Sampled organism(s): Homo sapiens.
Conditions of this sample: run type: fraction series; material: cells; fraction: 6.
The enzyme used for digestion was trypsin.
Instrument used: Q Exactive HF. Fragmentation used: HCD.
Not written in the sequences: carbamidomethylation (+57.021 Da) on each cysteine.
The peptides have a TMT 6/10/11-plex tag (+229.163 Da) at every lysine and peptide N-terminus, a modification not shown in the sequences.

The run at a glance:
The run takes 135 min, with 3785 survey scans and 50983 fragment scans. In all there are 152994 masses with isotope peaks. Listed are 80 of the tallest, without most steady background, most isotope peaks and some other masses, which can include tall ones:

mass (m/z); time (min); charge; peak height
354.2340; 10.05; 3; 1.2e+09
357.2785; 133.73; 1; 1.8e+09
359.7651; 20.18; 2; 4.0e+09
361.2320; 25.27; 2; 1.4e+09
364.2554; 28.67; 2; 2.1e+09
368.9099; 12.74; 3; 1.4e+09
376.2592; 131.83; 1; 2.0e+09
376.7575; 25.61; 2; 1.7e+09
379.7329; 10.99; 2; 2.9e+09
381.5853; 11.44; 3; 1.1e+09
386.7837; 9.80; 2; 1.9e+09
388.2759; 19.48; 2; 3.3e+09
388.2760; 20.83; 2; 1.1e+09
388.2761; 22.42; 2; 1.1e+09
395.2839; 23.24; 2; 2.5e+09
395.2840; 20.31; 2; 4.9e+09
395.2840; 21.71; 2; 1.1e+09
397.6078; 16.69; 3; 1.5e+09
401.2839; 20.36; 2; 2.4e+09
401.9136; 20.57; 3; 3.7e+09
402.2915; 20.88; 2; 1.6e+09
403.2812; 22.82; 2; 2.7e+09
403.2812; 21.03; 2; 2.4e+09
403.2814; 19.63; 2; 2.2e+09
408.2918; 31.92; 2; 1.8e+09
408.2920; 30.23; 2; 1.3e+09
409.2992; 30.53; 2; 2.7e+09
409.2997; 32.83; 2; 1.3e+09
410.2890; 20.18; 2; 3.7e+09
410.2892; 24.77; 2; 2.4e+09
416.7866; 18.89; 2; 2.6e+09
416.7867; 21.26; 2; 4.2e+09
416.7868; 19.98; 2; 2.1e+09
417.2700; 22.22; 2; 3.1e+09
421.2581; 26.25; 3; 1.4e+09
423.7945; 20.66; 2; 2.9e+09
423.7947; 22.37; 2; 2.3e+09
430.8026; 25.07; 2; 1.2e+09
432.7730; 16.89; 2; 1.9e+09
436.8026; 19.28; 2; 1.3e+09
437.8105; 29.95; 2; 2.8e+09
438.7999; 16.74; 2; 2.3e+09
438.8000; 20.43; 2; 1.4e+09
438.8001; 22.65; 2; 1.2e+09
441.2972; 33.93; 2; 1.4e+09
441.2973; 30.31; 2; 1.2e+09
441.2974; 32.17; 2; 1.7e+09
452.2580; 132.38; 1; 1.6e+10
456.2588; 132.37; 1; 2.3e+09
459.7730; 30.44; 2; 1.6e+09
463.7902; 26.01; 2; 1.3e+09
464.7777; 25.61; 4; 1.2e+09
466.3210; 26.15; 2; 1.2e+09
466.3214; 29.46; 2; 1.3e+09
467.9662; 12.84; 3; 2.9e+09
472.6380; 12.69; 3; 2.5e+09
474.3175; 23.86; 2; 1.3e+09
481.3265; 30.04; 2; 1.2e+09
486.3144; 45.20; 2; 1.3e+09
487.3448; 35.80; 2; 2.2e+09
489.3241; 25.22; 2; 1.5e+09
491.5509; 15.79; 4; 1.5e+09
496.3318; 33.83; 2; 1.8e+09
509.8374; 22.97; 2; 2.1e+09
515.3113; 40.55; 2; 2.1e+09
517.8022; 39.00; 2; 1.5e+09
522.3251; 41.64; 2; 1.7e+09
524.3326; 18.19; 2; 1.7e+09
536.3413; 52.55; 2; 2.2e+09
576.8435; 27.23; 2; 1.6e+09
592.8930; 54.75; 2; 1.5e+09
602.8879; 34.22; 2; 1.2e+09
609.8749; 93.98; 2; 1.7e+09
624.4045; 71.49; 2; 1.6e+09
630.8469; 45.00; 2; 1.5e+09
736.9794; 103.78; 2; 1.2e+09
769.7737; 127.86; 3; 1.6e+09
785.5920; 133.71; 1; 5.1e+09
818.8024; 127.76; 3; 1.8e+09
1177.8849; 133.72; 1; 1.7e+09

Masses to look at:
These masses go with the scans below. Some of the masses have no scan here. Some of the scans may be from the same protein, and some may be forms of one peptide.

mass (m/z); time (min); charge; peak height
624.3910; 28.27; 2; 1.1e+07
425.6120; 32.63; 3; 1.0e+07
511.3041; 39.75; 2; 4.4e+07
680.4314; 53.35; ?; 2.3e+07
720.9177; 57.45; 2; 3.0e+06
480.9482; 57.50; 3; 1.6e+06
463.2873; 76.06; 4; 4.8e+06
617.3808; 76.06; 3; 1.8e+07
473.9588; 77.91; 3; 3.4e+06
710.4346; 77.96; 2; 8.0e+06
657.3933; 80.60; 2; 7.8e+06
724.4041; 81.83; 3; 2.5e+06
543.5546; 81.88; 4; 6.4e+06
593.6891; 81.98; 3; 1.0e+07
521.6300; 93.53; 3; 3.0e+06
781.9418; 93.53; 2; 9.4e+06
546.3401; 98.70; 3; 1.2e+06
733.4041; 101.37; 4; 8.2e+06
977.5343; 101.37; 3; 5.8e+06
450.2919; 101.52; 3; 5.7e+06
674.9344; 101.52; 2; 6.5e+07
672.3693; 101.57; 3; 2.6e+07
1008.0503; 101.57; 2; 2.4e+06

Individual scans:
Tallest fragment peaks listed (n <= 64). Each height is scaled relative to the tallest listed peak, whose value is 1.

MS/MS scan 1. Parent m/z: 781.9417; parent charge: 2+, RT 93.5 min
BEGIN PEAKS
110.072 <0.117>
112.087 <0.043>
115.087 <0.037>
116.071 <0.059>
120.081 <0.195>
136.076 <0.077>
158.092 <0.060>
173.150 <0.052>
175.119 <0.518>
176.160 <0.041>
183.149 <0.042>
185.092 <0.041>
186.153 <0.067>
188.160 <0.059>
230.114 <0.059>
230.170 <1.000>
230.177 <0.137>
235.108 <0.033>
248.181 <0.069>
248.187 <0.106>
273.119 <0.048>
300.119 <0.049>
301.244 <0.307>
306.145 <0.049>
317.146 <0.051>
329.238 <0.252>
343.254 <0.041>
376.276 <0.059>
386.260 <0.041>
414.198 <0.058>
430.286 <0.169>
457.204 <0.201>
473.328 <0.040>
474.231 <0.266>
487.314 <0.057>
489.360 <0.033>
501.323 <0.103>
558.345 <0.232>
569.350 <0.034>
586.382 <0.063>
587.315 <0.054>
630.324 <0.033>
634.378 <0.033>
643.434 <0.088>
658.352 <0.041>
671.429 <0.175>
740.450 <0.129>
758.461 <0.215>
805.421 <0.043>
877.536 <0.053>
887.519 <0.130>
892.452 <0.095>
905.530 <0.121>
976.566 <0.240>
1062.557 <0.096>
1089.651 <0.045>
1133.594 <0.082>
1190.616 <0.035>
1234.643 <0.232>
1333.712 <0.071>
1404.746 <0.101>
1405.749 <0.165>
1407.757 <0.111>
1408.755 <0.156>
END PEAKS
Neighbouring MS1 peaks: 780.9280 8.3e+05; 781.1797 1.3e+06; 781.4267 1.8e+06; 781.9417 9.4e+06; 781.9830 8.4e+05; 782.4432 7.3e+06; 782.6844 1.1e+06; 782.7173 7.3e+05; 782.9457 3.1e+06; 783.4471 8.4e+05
Peptide matches:
- VTAGISFAIPSDR: very strong
Protein: Serine protease HTRA2, mitochondrial (HTRA2, O43464) (or a close relative)
Peaks accounted for:
cleaved tag: 230.17
y1+: 175.12
a1+: 301.24
y4+: 474.23
b1+: 329.24
b8+: 976.57
b4+: 558.35
y12+: 1234.64
b6+: 758.46
y4-NH3+: 457.20
imm. F: 120.08
b5+: 671.43
b2+: 430.29
b7-H2O+: 887.52
b6-H2O+: 740.45
b7+: 905.53
b3+: 501.32
y10+: 1062.56
y8+: 892.45
a5+: 643.43
y11+: 1133.59
y1-NH3+: 158.09
internal-TAG: 230.11
y5+: 587.32
a7+: 877.54
internal-PSD: 300.12
internal-SFA: 306.15
y2-NH3+: 273.12
b9+: 1089.65
y7+: 805.42
imm. R-NH3: 112.09
y6+: 658.35
internal-PS: 185.09
a3+: 473.33
internal-SF: 235.11

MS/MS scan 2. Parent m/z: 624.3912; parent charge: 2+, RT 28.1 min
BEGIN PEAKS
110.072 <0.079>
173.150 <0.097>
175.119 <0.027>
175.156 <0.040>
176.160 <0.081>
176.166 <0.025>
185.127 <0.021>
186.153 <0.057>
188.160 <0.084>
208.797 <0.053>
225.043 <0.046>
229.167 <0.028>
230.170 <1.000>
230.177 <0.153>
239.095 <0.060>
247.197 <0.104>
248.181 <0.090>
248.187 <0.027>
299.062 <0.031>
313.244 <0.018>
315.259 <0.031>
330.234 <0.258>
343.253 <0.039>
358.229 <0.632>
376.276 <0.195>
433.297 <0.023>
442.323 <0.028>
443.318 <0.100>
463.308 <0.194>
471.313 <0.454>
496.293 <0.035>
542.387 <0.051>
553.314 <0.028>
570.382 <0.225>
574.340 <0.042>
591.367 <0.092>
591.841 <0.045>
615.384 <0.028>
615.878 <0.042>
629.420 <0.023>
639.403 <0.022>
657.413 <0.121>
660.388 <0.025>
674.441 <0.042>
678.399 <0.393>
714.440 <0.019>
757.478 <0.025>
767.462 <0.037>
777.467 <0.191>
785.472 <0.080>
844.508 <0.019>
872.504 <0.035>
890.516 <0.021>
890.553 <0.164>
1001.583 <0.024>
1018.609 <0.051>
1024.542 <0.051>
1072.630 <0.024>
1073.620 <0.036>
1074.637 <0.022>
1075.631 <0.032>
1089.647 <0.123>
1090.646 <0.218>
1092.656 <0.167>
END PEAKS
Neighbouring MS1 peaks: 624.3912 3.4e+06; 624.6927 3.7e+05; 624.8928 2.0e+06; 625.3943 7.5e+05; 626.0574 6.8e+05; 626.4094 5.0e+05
Peptide matches:
- QLVSQSK: very strong
Protein: E3 UFM1-protein ligase 1 (UFL1, O94874)
Peaks accounted for:
cleaved tag: 230.17
b1+: 358.23
b2+: 471.31
y4+: 678.40
a1+: 330.23
b3+: 570.38
y1+: 376.28
y2+: 463.31
y5+: 777.47
y6+: 890.55
b4+: 657.41
a2+: 443.32
y3+: 591.37
b5+: 785.47
a3+: 542.39
y3-NH3+: 574.34
precursor-NH3++: 615.88
b5-H2O+: 767.46
b6+: 872.50
precursor-H2O++: 615.38
y4-H2O+: 660.39
a5+: 757.48
a4+: 629.42
b4-H2O+: 639.40
a6+: 844.51

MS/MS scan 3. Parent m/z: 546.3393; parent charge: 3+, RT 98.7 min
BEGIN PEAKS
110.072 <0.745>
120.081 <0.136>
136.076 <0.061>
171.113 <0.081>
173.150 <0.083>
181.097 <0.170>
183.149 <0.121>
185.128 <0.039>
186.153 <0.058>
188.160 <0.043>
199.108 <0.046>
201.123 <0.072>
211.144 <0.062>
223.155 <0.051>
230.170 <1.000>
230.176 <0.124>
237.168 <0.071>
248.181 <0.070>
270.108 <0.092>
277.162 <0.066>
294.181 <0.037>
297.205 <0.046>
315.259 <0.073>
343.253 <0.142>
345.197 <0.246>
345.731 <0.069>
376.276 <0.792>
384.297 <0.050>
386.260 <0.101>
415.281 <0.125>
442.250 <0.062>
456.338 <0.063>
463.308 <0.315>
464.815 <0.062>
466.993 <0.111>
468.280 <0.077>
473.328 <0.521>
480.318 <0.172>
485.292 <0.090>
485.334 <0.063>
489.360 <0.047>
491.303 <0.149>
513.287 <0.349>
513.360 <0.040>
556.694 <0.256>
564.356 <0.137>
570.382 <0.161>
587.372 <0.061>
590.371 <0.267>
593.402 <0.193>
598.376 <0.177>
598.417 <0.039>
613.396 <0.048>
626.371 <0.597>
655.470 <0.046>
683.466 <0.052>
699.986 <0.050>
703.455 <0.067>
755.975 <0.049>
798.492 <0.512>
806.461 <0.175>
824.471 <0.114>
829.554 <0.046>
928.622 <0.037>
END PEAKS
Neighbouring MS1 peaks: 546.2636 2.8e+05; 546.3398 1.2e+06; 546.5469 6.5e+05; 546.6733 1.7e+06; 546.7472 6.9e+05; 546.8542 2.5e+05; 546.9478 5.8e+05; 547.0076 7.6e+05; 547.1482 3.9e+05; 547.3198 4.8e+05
Peptide matches:
- DPALPTLLNPK: very strong
Protein: Mannosyl-oligosaccharide glucosidase (MOGS, Q13724)
Peaks accounted for:
cleaved tag: 230.17
y1+: 376.28
b4+: 626.37
y2+: 473.33
b3+: 513.29
b1+: 345.20
a4+: 598.38
b6-H2O+: 806.46
b6+: 824.47
a3+: 485.29
y2++: 237.17
b2+: 442.25
y3+: 587.37

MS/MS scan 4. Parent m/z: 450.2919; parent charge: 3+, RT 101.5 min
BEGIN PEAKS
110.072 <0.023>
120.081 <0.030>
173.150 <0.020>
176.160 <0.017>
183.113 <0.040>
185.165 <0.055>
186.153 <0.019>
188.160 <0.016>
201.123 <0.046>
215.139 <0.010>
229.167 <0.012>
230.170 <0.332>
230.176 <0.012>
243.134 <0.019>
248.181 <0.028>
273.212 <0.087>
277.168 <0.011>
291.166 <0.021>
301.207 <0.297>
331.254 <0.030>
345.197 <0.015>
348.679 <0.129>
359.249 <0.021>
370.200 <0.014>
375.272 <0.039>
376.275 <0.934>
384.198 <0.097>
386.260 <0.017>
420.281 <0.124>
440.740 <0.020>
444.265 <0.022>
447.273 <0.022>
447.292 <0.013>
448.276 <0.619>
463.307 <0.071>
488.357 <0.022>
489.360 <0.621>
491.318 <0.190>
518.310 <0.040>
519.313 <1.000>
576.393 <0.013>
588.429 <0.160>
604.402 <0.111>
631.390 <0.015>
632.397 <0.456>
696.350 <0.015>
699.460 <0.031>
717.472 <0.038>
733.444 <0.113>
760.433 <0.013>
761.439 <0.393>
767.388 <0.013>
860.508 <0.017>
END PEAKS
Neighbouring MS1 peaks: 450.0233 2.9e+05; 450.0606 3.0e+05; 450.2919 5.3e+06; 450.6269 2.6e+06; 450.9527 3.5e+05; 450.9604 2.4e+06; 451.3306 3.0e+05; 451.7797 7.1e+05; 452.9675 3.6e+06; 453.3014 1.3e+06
Peptide matches:
- AFALEVIK: very strong
Protein: Inorganic pyrophosphatase 2, mitochondrial (PPA2, Q9H2U2)
Peaks accounted for:
b3+: 519.31
y1+: 376.28
y2+: 489.36
b2+: 448.28
b4+: 632.40
b5+: 761.44
cleaved tag: 230.17
b1+: 301.21
a3+: 491.32
y3+: 588.43
a2+: 420.28
a5+: 733.44
a4+: 604.40
a1+: 273.21
y4+: 717.47
y4-H2O+: 699.46
imm. F: 120.08
y1-NH3+: 359.25
internal-LE: 243.13
b6+: 860.51
internal-LE-CO: 215.14

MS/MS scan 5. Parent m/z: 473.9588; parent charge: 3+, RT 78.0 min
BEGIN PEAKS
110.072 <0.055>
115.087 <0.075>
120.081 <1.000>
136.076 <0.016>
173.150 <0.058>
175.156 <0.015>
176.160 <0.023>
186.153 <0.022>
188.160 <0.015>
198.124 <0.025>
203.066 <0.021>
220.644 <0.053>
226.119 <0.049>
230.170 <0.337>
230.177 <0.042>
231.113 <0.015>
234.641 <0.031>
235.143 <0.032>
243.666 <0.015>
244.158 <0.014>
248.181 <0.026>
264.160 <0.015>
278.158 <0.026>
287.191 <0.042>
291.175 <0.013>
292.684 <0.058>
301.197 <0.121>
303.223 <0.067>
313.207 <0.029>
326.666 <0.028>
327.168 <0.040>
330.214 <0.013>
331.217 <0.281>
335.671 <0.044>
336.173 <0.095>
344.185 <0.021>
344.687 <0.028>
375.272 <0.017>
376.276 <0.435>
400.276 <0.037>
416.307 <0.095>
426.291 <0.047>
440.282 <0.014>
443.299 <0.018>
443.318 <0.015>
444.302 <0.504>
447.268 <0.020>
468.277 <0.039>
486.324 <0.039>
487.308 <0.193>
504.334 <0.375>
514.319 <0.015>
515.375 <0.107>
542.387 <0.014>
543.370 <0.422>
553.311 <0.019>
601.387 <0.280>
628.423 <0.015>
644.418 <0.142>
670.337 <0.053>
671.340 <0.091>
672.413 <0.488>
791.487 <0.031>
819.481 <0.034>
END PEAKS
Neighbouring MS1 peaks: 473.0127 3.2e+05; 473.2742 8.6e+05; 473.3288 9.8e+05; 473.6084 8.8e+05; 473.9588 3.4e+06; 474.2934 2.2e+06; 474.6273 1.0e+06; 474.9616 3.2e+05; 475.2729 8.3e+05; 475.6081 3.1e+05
Peptide matches:
- TLVEFPQK: very strong
Protein: Isoform 2 of NADH dehydrogenase [ubiquinone] flavoprotein 3, mitochondrial (NDUFV3, P56181-2)
Peaks accounted for:
imm. F: 120.08
b2+: 444.30
b4+: 672.41
y1+: 376.28
b3+: 543.37
y2+: 504.33
cleaved tag: 230.17
b1+: 331.22
y3+: 601.39
y2-NH3+: 487.31
a4+: 644.42
y3++: 301.20
a3+: 515.38
a2+: 416.31
a1+: 303.22
y3-NH3++: 292.68
internal-PQ: 226.12
b2-H2O+: 426.29
y2-H2O+: 486.32
b5+: 819.48
a5+: 791.49
internal-PQ-CO: 198.12
y2-NH3++: 244.16

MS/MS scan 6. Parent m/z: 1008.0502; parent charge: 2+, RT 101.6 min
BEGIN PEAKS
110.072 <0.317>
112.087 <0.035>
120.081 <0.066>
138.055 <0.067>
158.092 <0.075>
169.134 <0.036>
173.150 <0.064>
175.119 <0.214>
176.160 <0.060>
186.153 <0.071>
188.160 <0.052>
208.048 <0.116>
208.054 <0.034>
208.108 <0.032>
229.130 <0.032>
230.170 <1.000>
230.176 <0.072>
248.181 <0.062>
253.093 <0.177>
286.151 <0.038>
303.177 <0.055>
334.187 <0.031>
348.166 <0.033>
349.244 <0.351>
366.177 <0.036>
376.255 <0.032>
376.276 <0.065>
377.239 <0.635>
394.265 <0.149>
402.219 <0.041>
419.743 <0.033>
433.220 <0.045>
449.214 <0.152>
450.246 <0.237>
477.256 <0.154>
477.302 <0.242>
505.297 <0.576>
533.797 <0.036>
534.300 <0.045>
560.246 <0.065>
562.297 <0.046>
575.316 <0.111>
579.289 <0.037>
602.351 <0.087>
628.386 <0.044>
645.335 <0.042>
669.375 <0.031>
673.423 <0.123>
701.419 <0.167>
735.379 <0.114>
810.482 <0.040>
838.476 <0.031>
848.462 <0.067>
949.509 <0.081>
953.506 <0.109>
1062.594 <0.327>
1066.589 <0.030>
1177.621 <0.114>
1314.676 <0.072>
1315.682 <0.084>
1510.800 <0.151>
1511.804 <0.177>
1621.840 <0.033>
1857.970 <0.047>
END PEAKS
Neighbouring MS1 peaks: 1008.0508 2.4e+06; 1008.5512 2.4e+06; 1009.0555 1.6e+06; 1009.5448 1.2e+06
Peptide matches:
- FQPVHDLTIGVEFGAR: very strong
Protein: Ras-related protein Rab-2A (RAB2A, P61019) (or a close relative)
Peaks accounted for:
cleaved tag: 230.17
b1+: 377.24
b2+: 505.30
a1+: 349.24
y10+: 1062.59
imm. H: 110.07
a2+: 477.30
y4+: 450.25
y1+: 175.12
y14+ isotope: 1511.80
internal-HD: 253.09
b4+: 701.42
internal-PVHD: 449.21
y14+: 1510.80
a4+: 673.42
y7+: 735.38
y11+: 1177.62
b8-H2O++: 575.32
b6+: 953.51
b3+: 602.35
y12+ isotope: 1315.68
y9+: 949.51
y1-NH3+: 158.09
y12+: 1314.68
y8+: 848.46
imm. F: 120.08
y3+: 303.18
internal-PVHDL: 562.30
y4-NH3+: 433.22
a5+: 810.48
y3-NH3+: 286.15
y5+: 579.29
internal-HDL: 366.18
imm. R-NH3: 112.09
y15-NH3+: 1621.84
y2-NH3+: 229.13
b5+: 838.48
internal-PVH: 334.19
b10++: 669.38
b7+: 1066.59

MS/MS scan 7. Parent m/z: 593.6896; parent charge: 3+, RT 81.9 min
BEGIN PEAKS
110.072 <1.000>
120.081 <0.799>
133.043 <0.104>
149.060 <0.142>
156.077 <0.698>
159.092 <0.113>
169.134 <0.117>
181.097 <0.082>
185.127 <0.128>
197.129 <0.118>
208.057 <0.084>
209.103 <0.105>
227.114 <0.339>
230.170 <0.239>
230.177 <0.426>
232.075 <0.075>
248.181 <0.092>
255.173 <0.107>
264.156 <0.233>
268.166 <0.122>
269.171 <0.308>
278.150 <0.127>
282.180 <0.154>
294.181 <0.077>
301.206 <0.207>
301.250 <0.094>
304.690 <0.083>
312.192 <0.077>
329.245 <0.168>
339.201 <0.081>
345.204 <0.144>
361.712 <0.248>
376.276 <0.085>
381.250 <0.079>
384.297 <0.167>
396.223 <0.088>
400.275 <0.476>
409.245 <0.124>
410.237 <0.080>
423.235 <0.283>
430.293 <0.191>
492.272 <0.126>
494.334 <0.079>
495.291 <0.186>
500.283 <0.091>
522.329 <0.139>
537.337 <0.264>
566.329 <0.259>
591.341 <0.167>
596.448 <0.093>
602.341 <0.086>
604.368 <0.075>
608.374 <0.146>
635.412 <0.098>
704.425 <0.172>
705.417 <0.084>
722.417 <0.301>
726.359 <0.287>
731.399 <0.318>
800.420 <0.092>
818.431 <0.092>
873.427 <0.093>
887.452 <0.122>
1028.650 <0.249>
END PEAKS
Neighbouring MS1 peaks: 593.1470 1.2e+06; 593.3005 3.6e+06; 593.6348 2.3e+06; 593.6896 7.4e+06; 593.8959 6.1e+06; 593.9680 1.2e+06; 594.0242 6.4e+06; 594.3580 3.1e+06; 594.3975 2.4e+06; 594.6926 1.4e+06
Peptide matches:
- AVHANPPTLLLPVAH: very strong
Protein: Mannosyl-oligosaccharide glucosidase (MOGS, Q13724)
Peaks accounted for:
imm. H: 110.07
y1+: 156.08
b2+: 400.28
y2+: 227.11
b3++: 269.17
b5+: 722.42
y4+: 423.24
b3+: 537.34
b5++: 361.71
cleaved tag: 230.17
b1+: 301.21
b4+: 608.37
internal-PPTLL: 522.33
internal-PPTL: 409.25
internal-PVA: 268.17
y2-H2O+: 209.10
internal-PPTLLL: 635.41
b8-H2O++: 500.28
b4++: 304.69
b6++: 410.24
internal-LPVA: 381.25
internal-PTL: 312.19
internal-PTL-H2O: 294.18

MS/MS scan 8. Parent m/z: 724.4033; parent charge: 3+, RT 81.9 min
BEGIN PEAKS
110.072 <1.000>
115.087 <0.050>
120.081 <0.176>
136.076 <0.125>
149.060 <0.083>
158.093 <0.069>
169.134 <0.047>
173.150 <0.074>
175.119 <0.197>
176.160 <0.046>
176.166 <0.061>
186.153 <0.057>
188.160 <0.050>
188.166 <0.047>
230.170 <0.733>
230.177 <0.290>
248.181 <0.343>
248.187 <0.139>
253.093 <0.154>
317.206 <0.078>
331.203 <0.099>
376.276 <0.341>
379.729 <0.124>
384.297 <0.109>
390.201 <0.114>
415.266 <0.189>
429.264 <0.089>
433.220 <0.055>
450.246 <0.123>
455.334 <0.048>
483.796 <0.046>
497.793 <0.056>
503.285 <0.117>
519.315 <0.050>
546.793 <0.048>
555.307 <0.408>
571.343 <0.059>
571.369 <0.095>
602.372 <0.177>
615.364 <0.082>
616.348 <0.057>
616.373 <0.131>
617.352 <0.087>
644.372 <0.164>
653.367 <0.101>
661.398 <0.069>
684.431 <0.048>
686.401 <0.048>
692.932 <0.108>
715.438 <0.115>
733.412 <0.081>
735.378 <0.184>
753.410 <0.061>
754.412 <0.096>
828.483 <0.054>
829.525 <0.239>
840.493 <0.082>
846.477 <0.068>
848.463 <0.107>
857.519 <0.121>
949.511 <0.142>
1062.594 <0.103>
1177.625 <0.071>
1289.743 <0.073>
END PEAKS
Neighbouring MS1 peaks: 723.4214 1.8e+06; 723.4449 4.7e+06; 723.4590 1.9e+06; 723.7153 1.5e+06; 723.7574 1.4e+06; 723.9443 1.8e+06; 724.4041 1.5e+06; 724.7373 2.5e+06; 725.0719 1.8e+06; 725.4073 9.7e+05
Relative to scan 6, the neutral mass is about 156.10 Da heavier. Recurring here: that scan's y1+, y4+, y7+, y8+, y9+, y10+ and y11+. Shifted by that mass: scan 6's b2+ to 661.40 (b3+ here), b4+ to 857.52 (b5+ here).
Peptide matches:
- RFQPVHDLTIGVEFGAR: very strong
Protein: Ras-related protein Rab-2A (RAB2A, P61019) (or a close relative)
Peaks accounted for:
imm. H: 110.07
cleaved tag: 230.17
b7++: 555.31
a5+: 829.53
y1+: 175.12
y7+: 735.38
imm. F: 120.08
b3-NH3+: 644.37
internal-HD: 253.09
y9+: 949.51
b4++: 379.73
y4+: 450.25
b5+: 857.52
y8+: 848.46
y10+: 1062.59
b9-H2O++: 653.37
b3++: 331.20
b5++: 429.26
b5-NH3+: 840.49
y11+: 1177.63
b3+: 661.40
y1-NH3+: 158.09
b6++: 497.79
y4-NH3+: 433.22
b7-NH3++: 546.79

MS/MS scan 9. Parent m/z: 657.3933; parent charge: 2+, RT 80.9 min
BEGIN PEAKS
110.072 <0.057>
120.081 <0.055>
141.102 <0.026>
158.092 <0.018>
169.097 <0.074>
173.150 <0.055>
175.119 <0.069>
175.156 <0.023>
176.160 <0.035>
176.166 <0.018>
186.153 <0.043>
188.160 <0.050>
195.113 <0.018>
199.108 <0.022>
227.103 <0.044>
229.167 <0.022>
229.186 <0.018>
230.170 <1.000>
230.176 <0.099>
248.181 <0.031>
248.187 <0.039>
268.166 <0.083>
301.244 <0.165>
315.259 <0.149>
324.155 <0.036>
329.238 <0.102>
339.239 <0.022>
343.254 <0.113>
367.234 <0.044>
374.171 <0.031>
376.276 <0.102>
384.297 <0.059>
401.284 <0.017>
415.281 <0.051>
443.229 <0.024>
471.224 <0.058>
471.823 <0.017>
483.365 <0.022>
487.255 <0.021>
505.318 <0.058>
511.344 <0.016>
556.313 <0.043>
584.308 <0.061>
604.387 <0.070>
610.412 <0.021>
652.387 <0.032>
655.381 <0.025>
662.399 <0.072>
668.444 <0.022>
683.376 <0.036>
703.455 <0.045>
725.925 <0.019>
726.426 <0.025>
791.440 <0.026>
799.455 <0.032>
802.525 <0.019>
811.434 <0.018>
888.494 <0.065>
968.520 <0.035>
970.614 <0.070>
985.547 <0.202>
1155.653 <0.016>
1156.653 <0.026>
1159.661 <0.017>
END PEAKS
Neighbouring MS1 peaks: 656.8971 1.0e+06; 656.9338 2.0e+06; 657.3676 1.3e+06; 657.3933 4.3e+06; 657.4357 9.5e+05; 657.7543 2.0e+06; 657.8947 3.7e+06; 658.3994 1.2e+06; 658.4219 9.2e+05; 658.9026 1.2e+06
Peptide matches:
- VPPEFLVQR: very strong
Protein: Mannosyl-oligosaccharide glucosidase (MOGS, Q13724)
Peaks accounted for:
cleaved tag: 230.17
y8+: 985.55
a1+: 301.24
b1+: 329.24
y5+: 662.40
y1+: 175.12
y7+: 888.49
internal-PPEFL: 584.31
internal-PPEF: 471.22
imm. F: 120.08
internal-PPE: 324.16
internal-PPEFLV: 683.38
y8-NH3+: 968.52
b4+: 652.39
b5+: 799.46
internal-PEF: 374.17
y6+: 791.44
internal-PEFL: 487.26
y1-NH3+: 158.09
Further peaks fit a co-eluting peptide: IPAVVVEK, 2+, precursor 656.93. Ions: y1+ 376.28, y2+ 505.32, b3+ 511.34, y3+ 604.39, b4+ 610.41, y4+ 703.46, y5+ 802.53, y7+ 970.61

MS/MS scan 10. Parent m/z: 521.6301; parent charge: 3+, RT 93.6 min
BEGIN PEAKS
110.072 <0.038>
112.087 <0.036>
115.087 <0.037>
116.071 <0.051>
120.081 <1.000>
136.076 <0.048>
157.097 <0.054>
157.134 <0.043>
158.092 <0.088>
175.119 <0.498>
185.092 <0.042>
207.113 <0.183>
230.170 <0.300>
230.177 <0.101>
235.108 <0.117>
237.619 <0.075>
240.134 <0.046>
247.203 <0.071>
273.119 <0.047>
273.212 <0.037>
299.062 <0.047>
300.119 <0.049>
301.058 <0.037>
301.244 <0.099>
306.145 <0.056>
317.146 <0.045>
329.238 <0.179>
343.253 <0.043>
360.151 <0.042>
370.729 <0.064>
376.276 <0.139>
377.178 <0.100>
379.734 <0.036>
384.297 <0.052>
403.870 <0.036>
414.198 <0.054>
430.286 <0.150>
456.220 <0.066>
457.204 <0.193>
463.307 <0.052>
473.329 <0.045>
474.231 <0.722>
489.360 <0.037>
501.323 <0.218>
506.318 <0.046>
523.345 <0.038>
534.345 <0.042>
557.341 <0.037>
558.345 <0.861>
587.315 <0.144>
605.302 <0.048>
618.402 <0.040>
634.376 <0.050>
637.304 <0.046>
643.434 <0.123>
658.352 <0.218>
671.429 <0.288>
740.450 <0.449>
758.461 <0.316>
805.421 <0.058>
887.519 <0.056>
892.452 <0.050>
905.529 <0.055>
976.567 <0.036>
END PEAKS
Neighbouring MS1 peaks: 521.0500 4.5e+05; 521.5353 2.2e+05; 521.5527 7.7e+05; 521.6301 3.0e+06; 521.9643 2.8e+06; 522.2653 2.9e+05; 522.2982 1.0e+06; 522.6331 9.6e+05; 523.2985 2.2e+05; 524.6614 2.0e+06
Same neutral mass as scan 1, in a different charge state and at about the same time. Shared peaks include scan 1's b7+, b8+, y1+, y4+, y5+, y6+, y7+ and y8+.
Peptide matches:
- VTAGISFAIPSDR: very strong
Protein: Serine protease HTRA2, mitochondrial (HTRA2, O43464) (or a close relative)
Peaks accounted for:
imm. F: 120.08
b4+: 558.35
y4+: 474.23
y1+: 175.12
b6-H2O+: 740.45
b6+: 758.46
cleaved tag: 230.17
b5+: 671.43
y6+: 658.35
b3+: 501.32
y4-NH3+: 457.20
internal-SF-CO: 207.11
b1+: 329.24
b2+: 430.29
y5+: 587.32
a5+: 643.43
internal-SF: 235.11
y3+: 377.18
a1+: 301.24
y1-NH3+: 158.09
y4++: 237.62
y4-H2O+: 456.22
y7+: 805.42
b7-H2O+: 887.52
internal-SFA: 306.15
b7+: 905.53
internal-PS-CO: 157.10
y8+: 892.45
internal-PSD: 300.12
y2-NH3+: 273.12
a3+: 473.33
internal-PS: 185.09
y3-NH3+: 360.15
b8+: 976.57
imm. R-NH3: 112.09

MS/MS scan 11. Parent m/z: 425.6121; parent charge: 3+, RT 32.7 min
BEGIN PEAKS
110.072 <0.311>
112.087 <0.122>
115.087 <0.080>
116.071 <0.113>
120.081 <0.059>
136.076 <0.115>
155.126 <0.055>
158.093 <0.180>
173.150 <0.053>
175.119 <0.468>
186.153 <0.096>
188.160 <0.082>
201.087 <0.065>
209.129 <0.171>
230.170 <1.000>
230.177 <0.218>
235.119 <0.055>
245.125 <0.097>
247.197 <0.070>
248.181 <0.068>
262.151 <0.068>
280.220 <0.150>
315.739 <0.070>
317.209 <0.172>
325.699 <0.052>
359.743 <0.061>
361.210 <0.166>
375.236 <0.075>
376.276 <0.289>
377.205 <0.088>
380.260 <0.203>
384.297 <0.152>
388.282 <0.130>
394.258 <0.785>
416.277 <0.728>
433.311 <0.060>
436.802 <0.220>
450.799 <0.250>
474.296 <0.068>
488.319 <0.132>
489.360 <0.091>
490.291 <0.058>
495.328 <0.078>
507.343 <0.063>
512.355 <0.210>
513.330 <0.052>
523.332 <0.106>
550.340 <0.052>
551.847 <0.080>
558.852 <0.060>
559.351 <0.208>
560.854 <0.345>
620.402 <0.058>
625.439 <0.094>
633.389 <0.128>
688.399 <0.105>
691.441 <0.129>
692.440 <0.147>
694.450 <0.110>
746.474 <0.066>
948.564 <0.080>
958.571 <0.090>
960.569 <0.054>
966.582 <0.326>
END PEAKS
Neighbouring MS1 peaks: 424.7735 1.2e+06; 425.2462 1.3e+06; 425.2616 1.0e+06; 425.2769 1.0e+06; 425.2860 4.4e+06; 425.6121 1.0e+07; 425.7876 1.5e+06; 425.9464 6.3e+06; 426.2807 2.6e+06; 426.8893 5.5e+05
Peptide matches:
- KAELLSR: very strong
Protein: Anaphase-promoting complex subunit 7 (ANAPC7, Q9UJX3)
Peaks accounted for:
cleaved tag: 230.17
b3++: 394.26
y1+: 175.12
b4++: 450.80
y1-NH3+: 158.09
y4+: 488.32
imm. R-NH3: 112.09
y6+: 688.40
y2-NH3+: 245.13
y3+: 375.24
y2+: 262.15
b5++: 507.34

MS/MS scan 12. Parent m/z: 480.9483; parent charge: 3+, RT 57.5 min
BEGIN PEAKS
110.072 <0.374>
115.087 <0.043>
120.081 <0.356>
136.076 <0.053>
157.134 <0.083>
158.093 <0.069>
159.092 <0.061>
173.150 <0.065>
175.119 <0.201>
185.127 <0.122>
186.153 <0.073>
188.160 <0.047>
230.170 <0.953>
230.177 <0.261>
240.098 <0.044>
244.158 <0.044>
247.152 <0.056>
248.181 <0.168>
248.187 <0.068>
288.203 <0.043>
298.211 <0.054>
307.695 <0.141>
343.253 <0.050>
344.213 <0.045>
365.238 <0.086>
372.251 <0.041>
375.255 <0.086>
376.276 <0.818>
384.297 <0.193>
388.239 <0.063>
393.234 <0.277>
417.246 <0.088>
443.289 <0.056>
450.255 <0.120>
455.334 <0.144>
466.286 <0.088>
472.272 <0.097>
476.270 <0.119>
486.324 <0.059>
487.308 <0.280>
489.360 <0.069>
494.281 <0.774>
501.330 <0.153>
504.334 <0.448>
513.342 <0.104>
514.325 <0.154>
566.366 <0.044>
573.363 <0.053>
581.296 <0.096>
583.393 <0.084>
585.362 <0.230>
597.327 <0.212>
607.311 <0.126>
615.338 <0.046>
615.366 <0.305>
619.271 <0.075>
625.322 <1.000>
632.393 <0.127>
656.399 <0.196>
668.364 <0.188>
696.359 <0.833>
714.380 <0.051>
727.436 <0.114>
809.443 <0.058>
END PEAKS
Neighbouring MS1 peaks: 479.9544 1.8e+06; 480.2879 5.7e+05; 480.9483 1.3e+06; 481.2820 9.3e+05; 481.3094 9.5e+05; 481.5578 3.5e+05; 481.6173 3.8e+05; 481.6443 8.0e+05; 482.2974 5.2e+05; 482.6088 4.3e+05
Peptide matches:
- YTMALQQK: very strong
Protein: Anaphase-promoting complex subunit 7 (ANAPC7, Q9UJX3)
Peaks accounted for:
b3+: 625.32
cleaved tag: 230.17
b4+: 696.36
y1+: 376.28
b2+: 494.28
y2+: 504.33
y3-NH3+: 615.37
y2-NH3+: 487.31
b1+: 393.23
a3+: 597.33
a4+: 668.36
y3+: 632.39
b3-H2O+: 607.31
internal-AL: 185.13
b2-H2O+: 476.27
a2+: 466.29
a1+: 365.24
internal-AL-CO: 157.13
y2-H2O+: 486.32
b5+: 809.44
imm. Y: 136.08
y2-NH3++: 244.16

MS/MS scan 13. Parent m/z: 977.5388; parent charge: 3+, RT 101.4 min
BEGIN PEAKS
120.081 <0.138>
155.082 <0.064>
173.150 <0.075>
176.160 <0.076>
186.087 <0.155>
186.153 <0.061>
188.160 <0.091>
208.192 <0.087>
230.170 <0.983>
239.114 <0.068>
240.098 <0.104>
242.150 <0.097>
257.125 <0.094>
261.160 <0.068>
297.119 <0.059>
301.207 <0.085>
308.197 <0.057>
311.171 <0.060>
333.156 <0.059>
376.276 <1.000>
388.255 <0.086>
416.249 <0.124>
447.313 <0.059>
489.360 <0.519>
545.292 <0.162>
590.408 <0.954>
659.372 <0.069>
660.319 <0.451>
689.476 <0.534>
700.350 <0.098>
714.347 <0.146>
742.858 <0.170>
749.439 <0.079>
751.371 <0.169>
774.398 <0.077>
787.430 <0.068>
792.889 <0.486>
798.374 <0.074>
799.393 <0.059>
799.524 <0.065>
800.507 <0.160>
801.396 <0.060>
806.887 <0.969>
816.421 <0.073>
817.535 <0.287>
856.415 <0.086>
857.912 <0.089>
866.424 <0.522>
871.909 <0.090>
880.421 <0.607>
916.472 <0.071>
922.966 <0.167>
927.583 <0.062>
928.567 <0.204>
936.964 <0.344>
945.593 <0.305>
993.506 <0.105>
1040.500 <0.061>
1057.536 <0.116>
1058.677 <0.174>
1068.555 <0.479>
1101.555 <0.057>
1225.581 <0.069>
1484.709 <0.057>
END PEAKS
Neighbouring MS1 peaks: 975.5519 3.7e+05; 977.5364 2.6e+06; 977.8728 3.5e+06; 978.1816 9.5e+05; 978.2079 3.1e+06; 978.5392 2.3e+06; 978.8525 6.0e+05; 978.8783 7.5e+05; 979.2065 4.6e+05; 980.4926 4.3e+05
Peptide matches:
- WEDRGPSGQGQGQFLIQQVTLK: very strong
Protein: Mannosyl-oligosaccharide glucosidase (MOGS, Q13724)
Peaks accounted for:
y1+: 376.28
cleaved tag: 230.17
b13++: 806.89
y3+: 590.41
b14++: 880.42
y4+: 689.48
y2+: 489.36
b3+: 660.32
b15++: 936.96
y6+: 945.59
y5+: 817.54
y6-NH3+: 928.57
y7+: 1058.68
b12++: 742.86
b2+: 545.29
y5-NH3+: 800.51
internal-GQ: 186.09
b11++: 714.35
imm. F: 120.08
b1+: 416.25
b7+: 1057.54
b16++: 993.51
internal-IQ: 242.15
internal-QQ: 257.13
b14-NH3++: 871.91
a1+: 388.26
b5-NH3+: 856.42
b13-NH3++: 798.37
b4+: 816.42
b9-NH3+: 1225.58
internal-FL: 261.16
y5-H2O+: 799.52
internal-GP: 155.08
y6-H2O+: 927.58
b7-NH3+: 1040.50
internal-GQF: 333.16
b4-NH3+: 799.39
b12+: 1484.71

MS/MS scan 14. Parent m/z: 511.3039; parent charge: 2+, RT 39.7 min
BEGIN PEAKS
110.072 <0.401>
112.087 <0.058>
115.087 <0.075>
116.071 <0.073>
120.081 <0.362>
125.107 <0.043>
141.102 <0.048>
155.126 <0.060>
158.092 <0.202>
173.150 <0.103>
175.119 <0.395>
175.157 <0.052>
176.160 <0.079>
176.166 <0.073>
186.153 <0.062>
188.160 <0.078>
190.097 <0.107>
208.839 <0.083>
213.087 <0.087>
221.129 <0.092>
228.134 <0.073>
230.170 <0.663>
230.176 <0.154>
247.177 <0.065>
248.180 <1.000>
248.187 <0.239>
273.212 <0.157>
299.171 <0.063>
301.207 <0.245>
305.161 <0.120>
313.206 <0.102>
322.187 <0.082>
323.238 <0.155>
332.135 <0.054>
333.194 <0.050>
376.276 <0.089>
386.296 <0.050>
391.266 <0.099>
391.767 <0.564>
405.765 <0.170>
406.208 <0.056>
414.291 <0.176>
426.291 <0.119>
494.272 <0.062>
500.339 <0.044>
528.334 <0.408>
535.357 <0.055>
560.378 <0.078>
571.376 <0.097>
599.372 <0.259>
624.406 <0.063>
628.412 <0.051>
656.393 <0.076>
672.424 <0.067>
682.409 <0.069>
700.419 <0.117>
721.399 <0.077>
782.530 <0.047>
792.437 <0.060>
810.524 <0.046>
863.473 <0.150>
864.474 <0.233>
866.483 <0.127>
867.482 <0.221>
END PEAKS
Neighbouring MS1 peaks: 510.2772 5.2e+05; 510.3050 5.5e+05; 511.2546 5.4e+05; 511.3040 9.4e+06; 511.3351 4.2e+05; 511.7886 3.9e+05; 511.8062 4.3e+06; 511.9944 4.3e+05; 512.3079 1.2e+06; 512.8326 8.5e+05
Peptide matches:
- ALNATFR: very strong
Protein: Sorting nexin-4 (SNX4, O95219)
Peaks accounted for:
cleaved tag: 230.17
b3+: 528.33
y1+: 175.12
imm. F: 120.08
b4+: 599.37
b1+: 301.21
y1-NH3+: 158.09
b2+: 414.29
a1+: 273.21
y2-NH3+: 305.16
b5+: 700.42
a4+: 571.38
y2+: 322.19
y6+: 721.40
b5-H2O+: 682.41
a5+: 672.42
internal-LNA: 299.17
y4+: 494.27
imm. R-NH3: 112.09
y3-NH3+: 406.21
a2+: 386.30
a3+: 500.34

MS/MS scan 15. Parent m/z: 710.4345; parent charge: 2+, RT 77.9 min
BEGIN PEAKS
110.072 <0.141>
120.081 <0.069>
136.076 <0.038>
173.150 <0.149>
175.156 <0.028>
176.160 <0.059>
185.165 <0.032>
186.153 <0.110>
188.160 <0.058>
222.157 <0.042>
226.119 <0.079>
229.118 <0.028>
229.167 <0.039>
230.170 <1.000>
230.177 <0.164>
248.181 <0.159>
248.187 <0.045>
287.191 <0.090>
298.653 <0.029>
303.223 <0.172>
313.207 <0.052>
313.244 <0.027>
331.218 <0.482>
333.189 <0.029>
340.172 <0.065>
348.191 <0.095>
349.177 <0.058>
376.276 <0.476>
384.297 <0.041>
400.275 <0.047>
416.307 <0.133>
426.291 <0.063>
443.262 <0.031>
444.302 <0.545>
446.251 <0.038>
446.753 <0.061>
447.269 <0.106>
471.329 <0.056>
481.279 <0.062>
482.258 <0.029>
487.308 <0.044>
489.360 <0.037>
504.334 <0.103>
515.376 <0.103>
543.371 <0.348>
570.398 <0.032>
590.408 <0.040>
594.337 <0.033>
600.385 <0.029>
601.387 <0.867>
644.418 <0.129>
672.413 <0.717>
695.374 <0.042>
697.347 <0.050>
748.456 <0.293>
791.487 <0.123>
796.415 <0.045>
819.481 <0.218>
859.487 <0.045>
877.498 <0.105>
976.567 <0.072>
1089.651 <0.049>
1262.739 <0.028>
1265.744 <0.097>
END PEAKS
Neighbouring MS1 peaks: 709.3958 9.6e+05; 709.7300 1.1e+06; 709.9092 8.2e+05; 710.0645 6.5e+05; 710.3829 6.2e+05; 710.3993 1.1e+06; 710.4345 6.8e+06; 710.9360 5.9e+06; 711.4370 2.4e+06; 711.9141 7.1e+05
Same neutral mass as scan 5, at another charge and at about the same time. Recurring here: scan 5's b1+, b2+, b3+, b4+, b5+, y1+, y2+ and y3+.
Peptide matches:
- TLVEFPQK: very strong
Protein: Isoform 2 of NADH dehydrogenase [ubiquinone] flavoprotein 3, mitochondrial (NDUFV3, P56181-2)
Peaks accounted for:
cleaved tag: 230.17
y3+: 601.39
b4+: 672.41
b2+: 444.30
b1+: 331.22
y1+: 376.28
b3+: 543.37
y4+: 748.46
b5+: 819.48
a1+: 303.22
a2+: 416.31
a4+: 644.42
a5+: 791.49
y5+: 877.50
y2+: 504.33
a3+: 515.38
internal-PQ: 226.12
y6+: 976.57
imm. F: 120.08
b2-H2O+: 426.29
y7+: 1089.65
y5-H2O+: 859.49
y2-NH3+: 487.31
internal-VE: 229.12

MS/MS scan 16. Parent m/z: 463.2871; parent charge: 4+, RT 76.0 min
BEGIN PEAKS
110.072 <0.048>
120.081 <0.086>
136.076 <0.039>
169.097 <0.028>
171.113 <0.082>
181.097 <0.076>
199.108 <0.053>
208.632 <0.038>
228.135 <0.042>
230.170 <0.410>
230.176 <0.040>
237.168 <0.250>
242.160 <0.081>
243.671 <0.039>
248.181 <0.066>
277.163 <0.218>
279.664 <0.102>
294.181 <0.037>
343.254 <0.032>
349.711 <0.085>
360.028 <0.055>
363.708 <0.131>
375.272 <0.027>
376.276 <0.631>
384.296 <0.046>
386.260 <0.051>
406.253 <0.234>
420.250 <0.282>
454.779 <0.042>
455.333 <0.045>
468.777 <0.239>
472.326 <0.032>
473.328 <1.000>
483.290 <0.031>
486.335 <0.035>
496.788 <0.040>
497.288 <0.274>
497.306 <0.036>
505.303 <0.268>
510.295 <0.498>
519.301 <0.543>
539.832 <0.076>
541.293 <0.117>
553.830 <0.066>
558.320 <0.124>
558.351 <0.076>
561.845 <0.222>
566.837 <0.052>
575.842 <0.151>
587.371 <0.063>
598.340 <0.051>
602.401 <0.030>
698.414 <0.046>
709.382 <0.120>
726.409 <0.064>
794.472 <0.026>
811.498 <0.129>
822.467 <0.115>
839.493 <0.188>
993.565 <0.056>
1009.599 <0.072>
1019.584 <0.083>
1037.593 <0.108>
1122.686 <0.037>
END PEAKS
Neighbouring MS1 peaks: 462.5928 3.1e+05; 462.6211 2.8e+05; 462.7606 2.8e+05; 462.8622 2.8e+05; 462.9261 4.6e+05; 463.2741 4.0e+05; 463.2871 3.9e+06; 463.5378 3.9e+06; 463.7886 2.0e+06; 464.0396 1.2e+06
Relative to scan 3, the neutral mass is about 213.12 Da heavier. Shared peaks include scan 3's y1+, y2+, y2++ and y3+. Shifted by that mass: scan 3's b1+ to 558.32 (b3+ here), b3+ to 726.41 (b5+ here), b4+ to 839.49 (b6+ here), b6+ to 1037.59 (b8+ here).
Peptide matches:
- GRDPALPTLLNPK: very strong
Protein: Mannosyl-oligosaccharide glucosidase (MOGS, Q13724)
Peaks accounted for:
y2+: 473.33
y1+: 376.28
b8++: 519.30
b8-H2O++: 510.30
cleaved tag: 230.17
b6++: 420.25
y2++: 237.17
b7++: 468.78
b6+: 839.49
b9++: 575.84
b5++: 363.71
a6+: 811.50
b3+: 558.32
b5-NH3+: 709.38
b3-NH3+: 541.29
b6-NH3+: 822.47
b8+: 1037.59
b3++: 279.66
b8-H2O+: 1019.58
internal-PT-CO: 171.11
internal-PT-H2O: 181.10
a8+: 1009.60
b5+: 726.41
y3+: 587.37
internal-PT: 199.11
b9-H2O++: 566.84
a5+: 698.41
internal-LN: 228.14
internal-PA: 169.10

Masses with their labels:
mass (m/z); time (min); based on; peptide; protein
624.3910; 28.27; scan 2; QLVSQSK; UFL1
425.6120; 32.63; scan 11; KAELLSR; ANAPC7
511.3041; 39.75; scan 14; ALNATFR; SNX4
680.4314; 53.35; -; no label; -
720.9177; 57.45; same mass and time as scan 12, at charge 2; YTMALQQK; ANAPC7
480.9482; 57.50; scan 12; YTMALQQK; ANAPC7
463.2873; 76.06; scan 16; GRDPALPTLLNPK; MOGS
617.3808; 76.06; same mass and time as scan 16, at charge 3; GRDPALPTLLNPK; MOGS
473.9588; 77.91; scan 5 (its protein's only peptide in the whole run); TLVEFPQK; NDUFV3 (rests on one peptide)
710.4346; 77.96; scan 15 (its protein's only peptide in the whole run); TLVEFPQK; NDUFV3 (rests on one peptide)
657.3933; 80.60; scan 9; VPPEFLVQR; MOGS
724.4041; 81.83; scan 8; RFQPVHDLTIGVEFGAR; RAB2A (or a close relative)
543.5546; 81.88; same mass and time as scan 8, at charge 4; RFQPVHDLTIGVEFGAR; RAB2A (or a close relative)
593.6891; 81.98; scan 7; AVHANPPTLLLPVAH; MOGS
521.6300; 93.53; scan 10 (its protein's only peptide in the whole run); VTAGISFAIPSDR; HTRA2 (or a close relative) (rests on one peptide)
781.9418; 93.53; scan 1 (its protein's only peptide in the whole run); VTAGISFAIPSDR; HTRA2 (or a close relative) (rests on one peptide)
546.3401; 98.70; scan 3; DPALPTLLNPK; MOGS
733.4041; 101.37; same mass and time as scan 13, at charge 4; WEDRGPSGQGQGQFLIQQVTLK; MOGS
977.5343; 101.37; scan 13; WEDRGPSGQGQGQFLIQQVTLK; MOGS
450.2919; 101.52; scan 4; AFALEVIK; PPA2
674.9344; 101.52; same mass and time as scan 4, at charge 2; AFALEVIK; PPA2
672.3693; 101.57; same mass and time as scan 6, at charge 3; FQPVHDLTIGVEFGAR; RAB2A (or a close relative)
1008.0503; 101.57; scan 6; FQPVHDLTIGVEFGAR; RAB2A (or a close relative)

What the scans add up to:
- Scans 3, 7, 9, 13 and 16: 5 peptides of Mannosyl-oligosaccharide glucosidase (MOGS, Q13724). These scans cover residues 306-327, 498-521 and 564-576 of its 837 residues.
- Scans 6 and 8: 2 peptides of Ras-related protein Rab-2A (RAB2A, P61019). These scans cover residues 30-46 of its 212 residues. Each could also come from a close relative.
- Scans 11 and 12: 2 peptides of Anaphase-promoting complex subunit 7 (ANAPC7, Q9UJX3). These scans cover residues 66-73 and 448-454 of its 565 residues.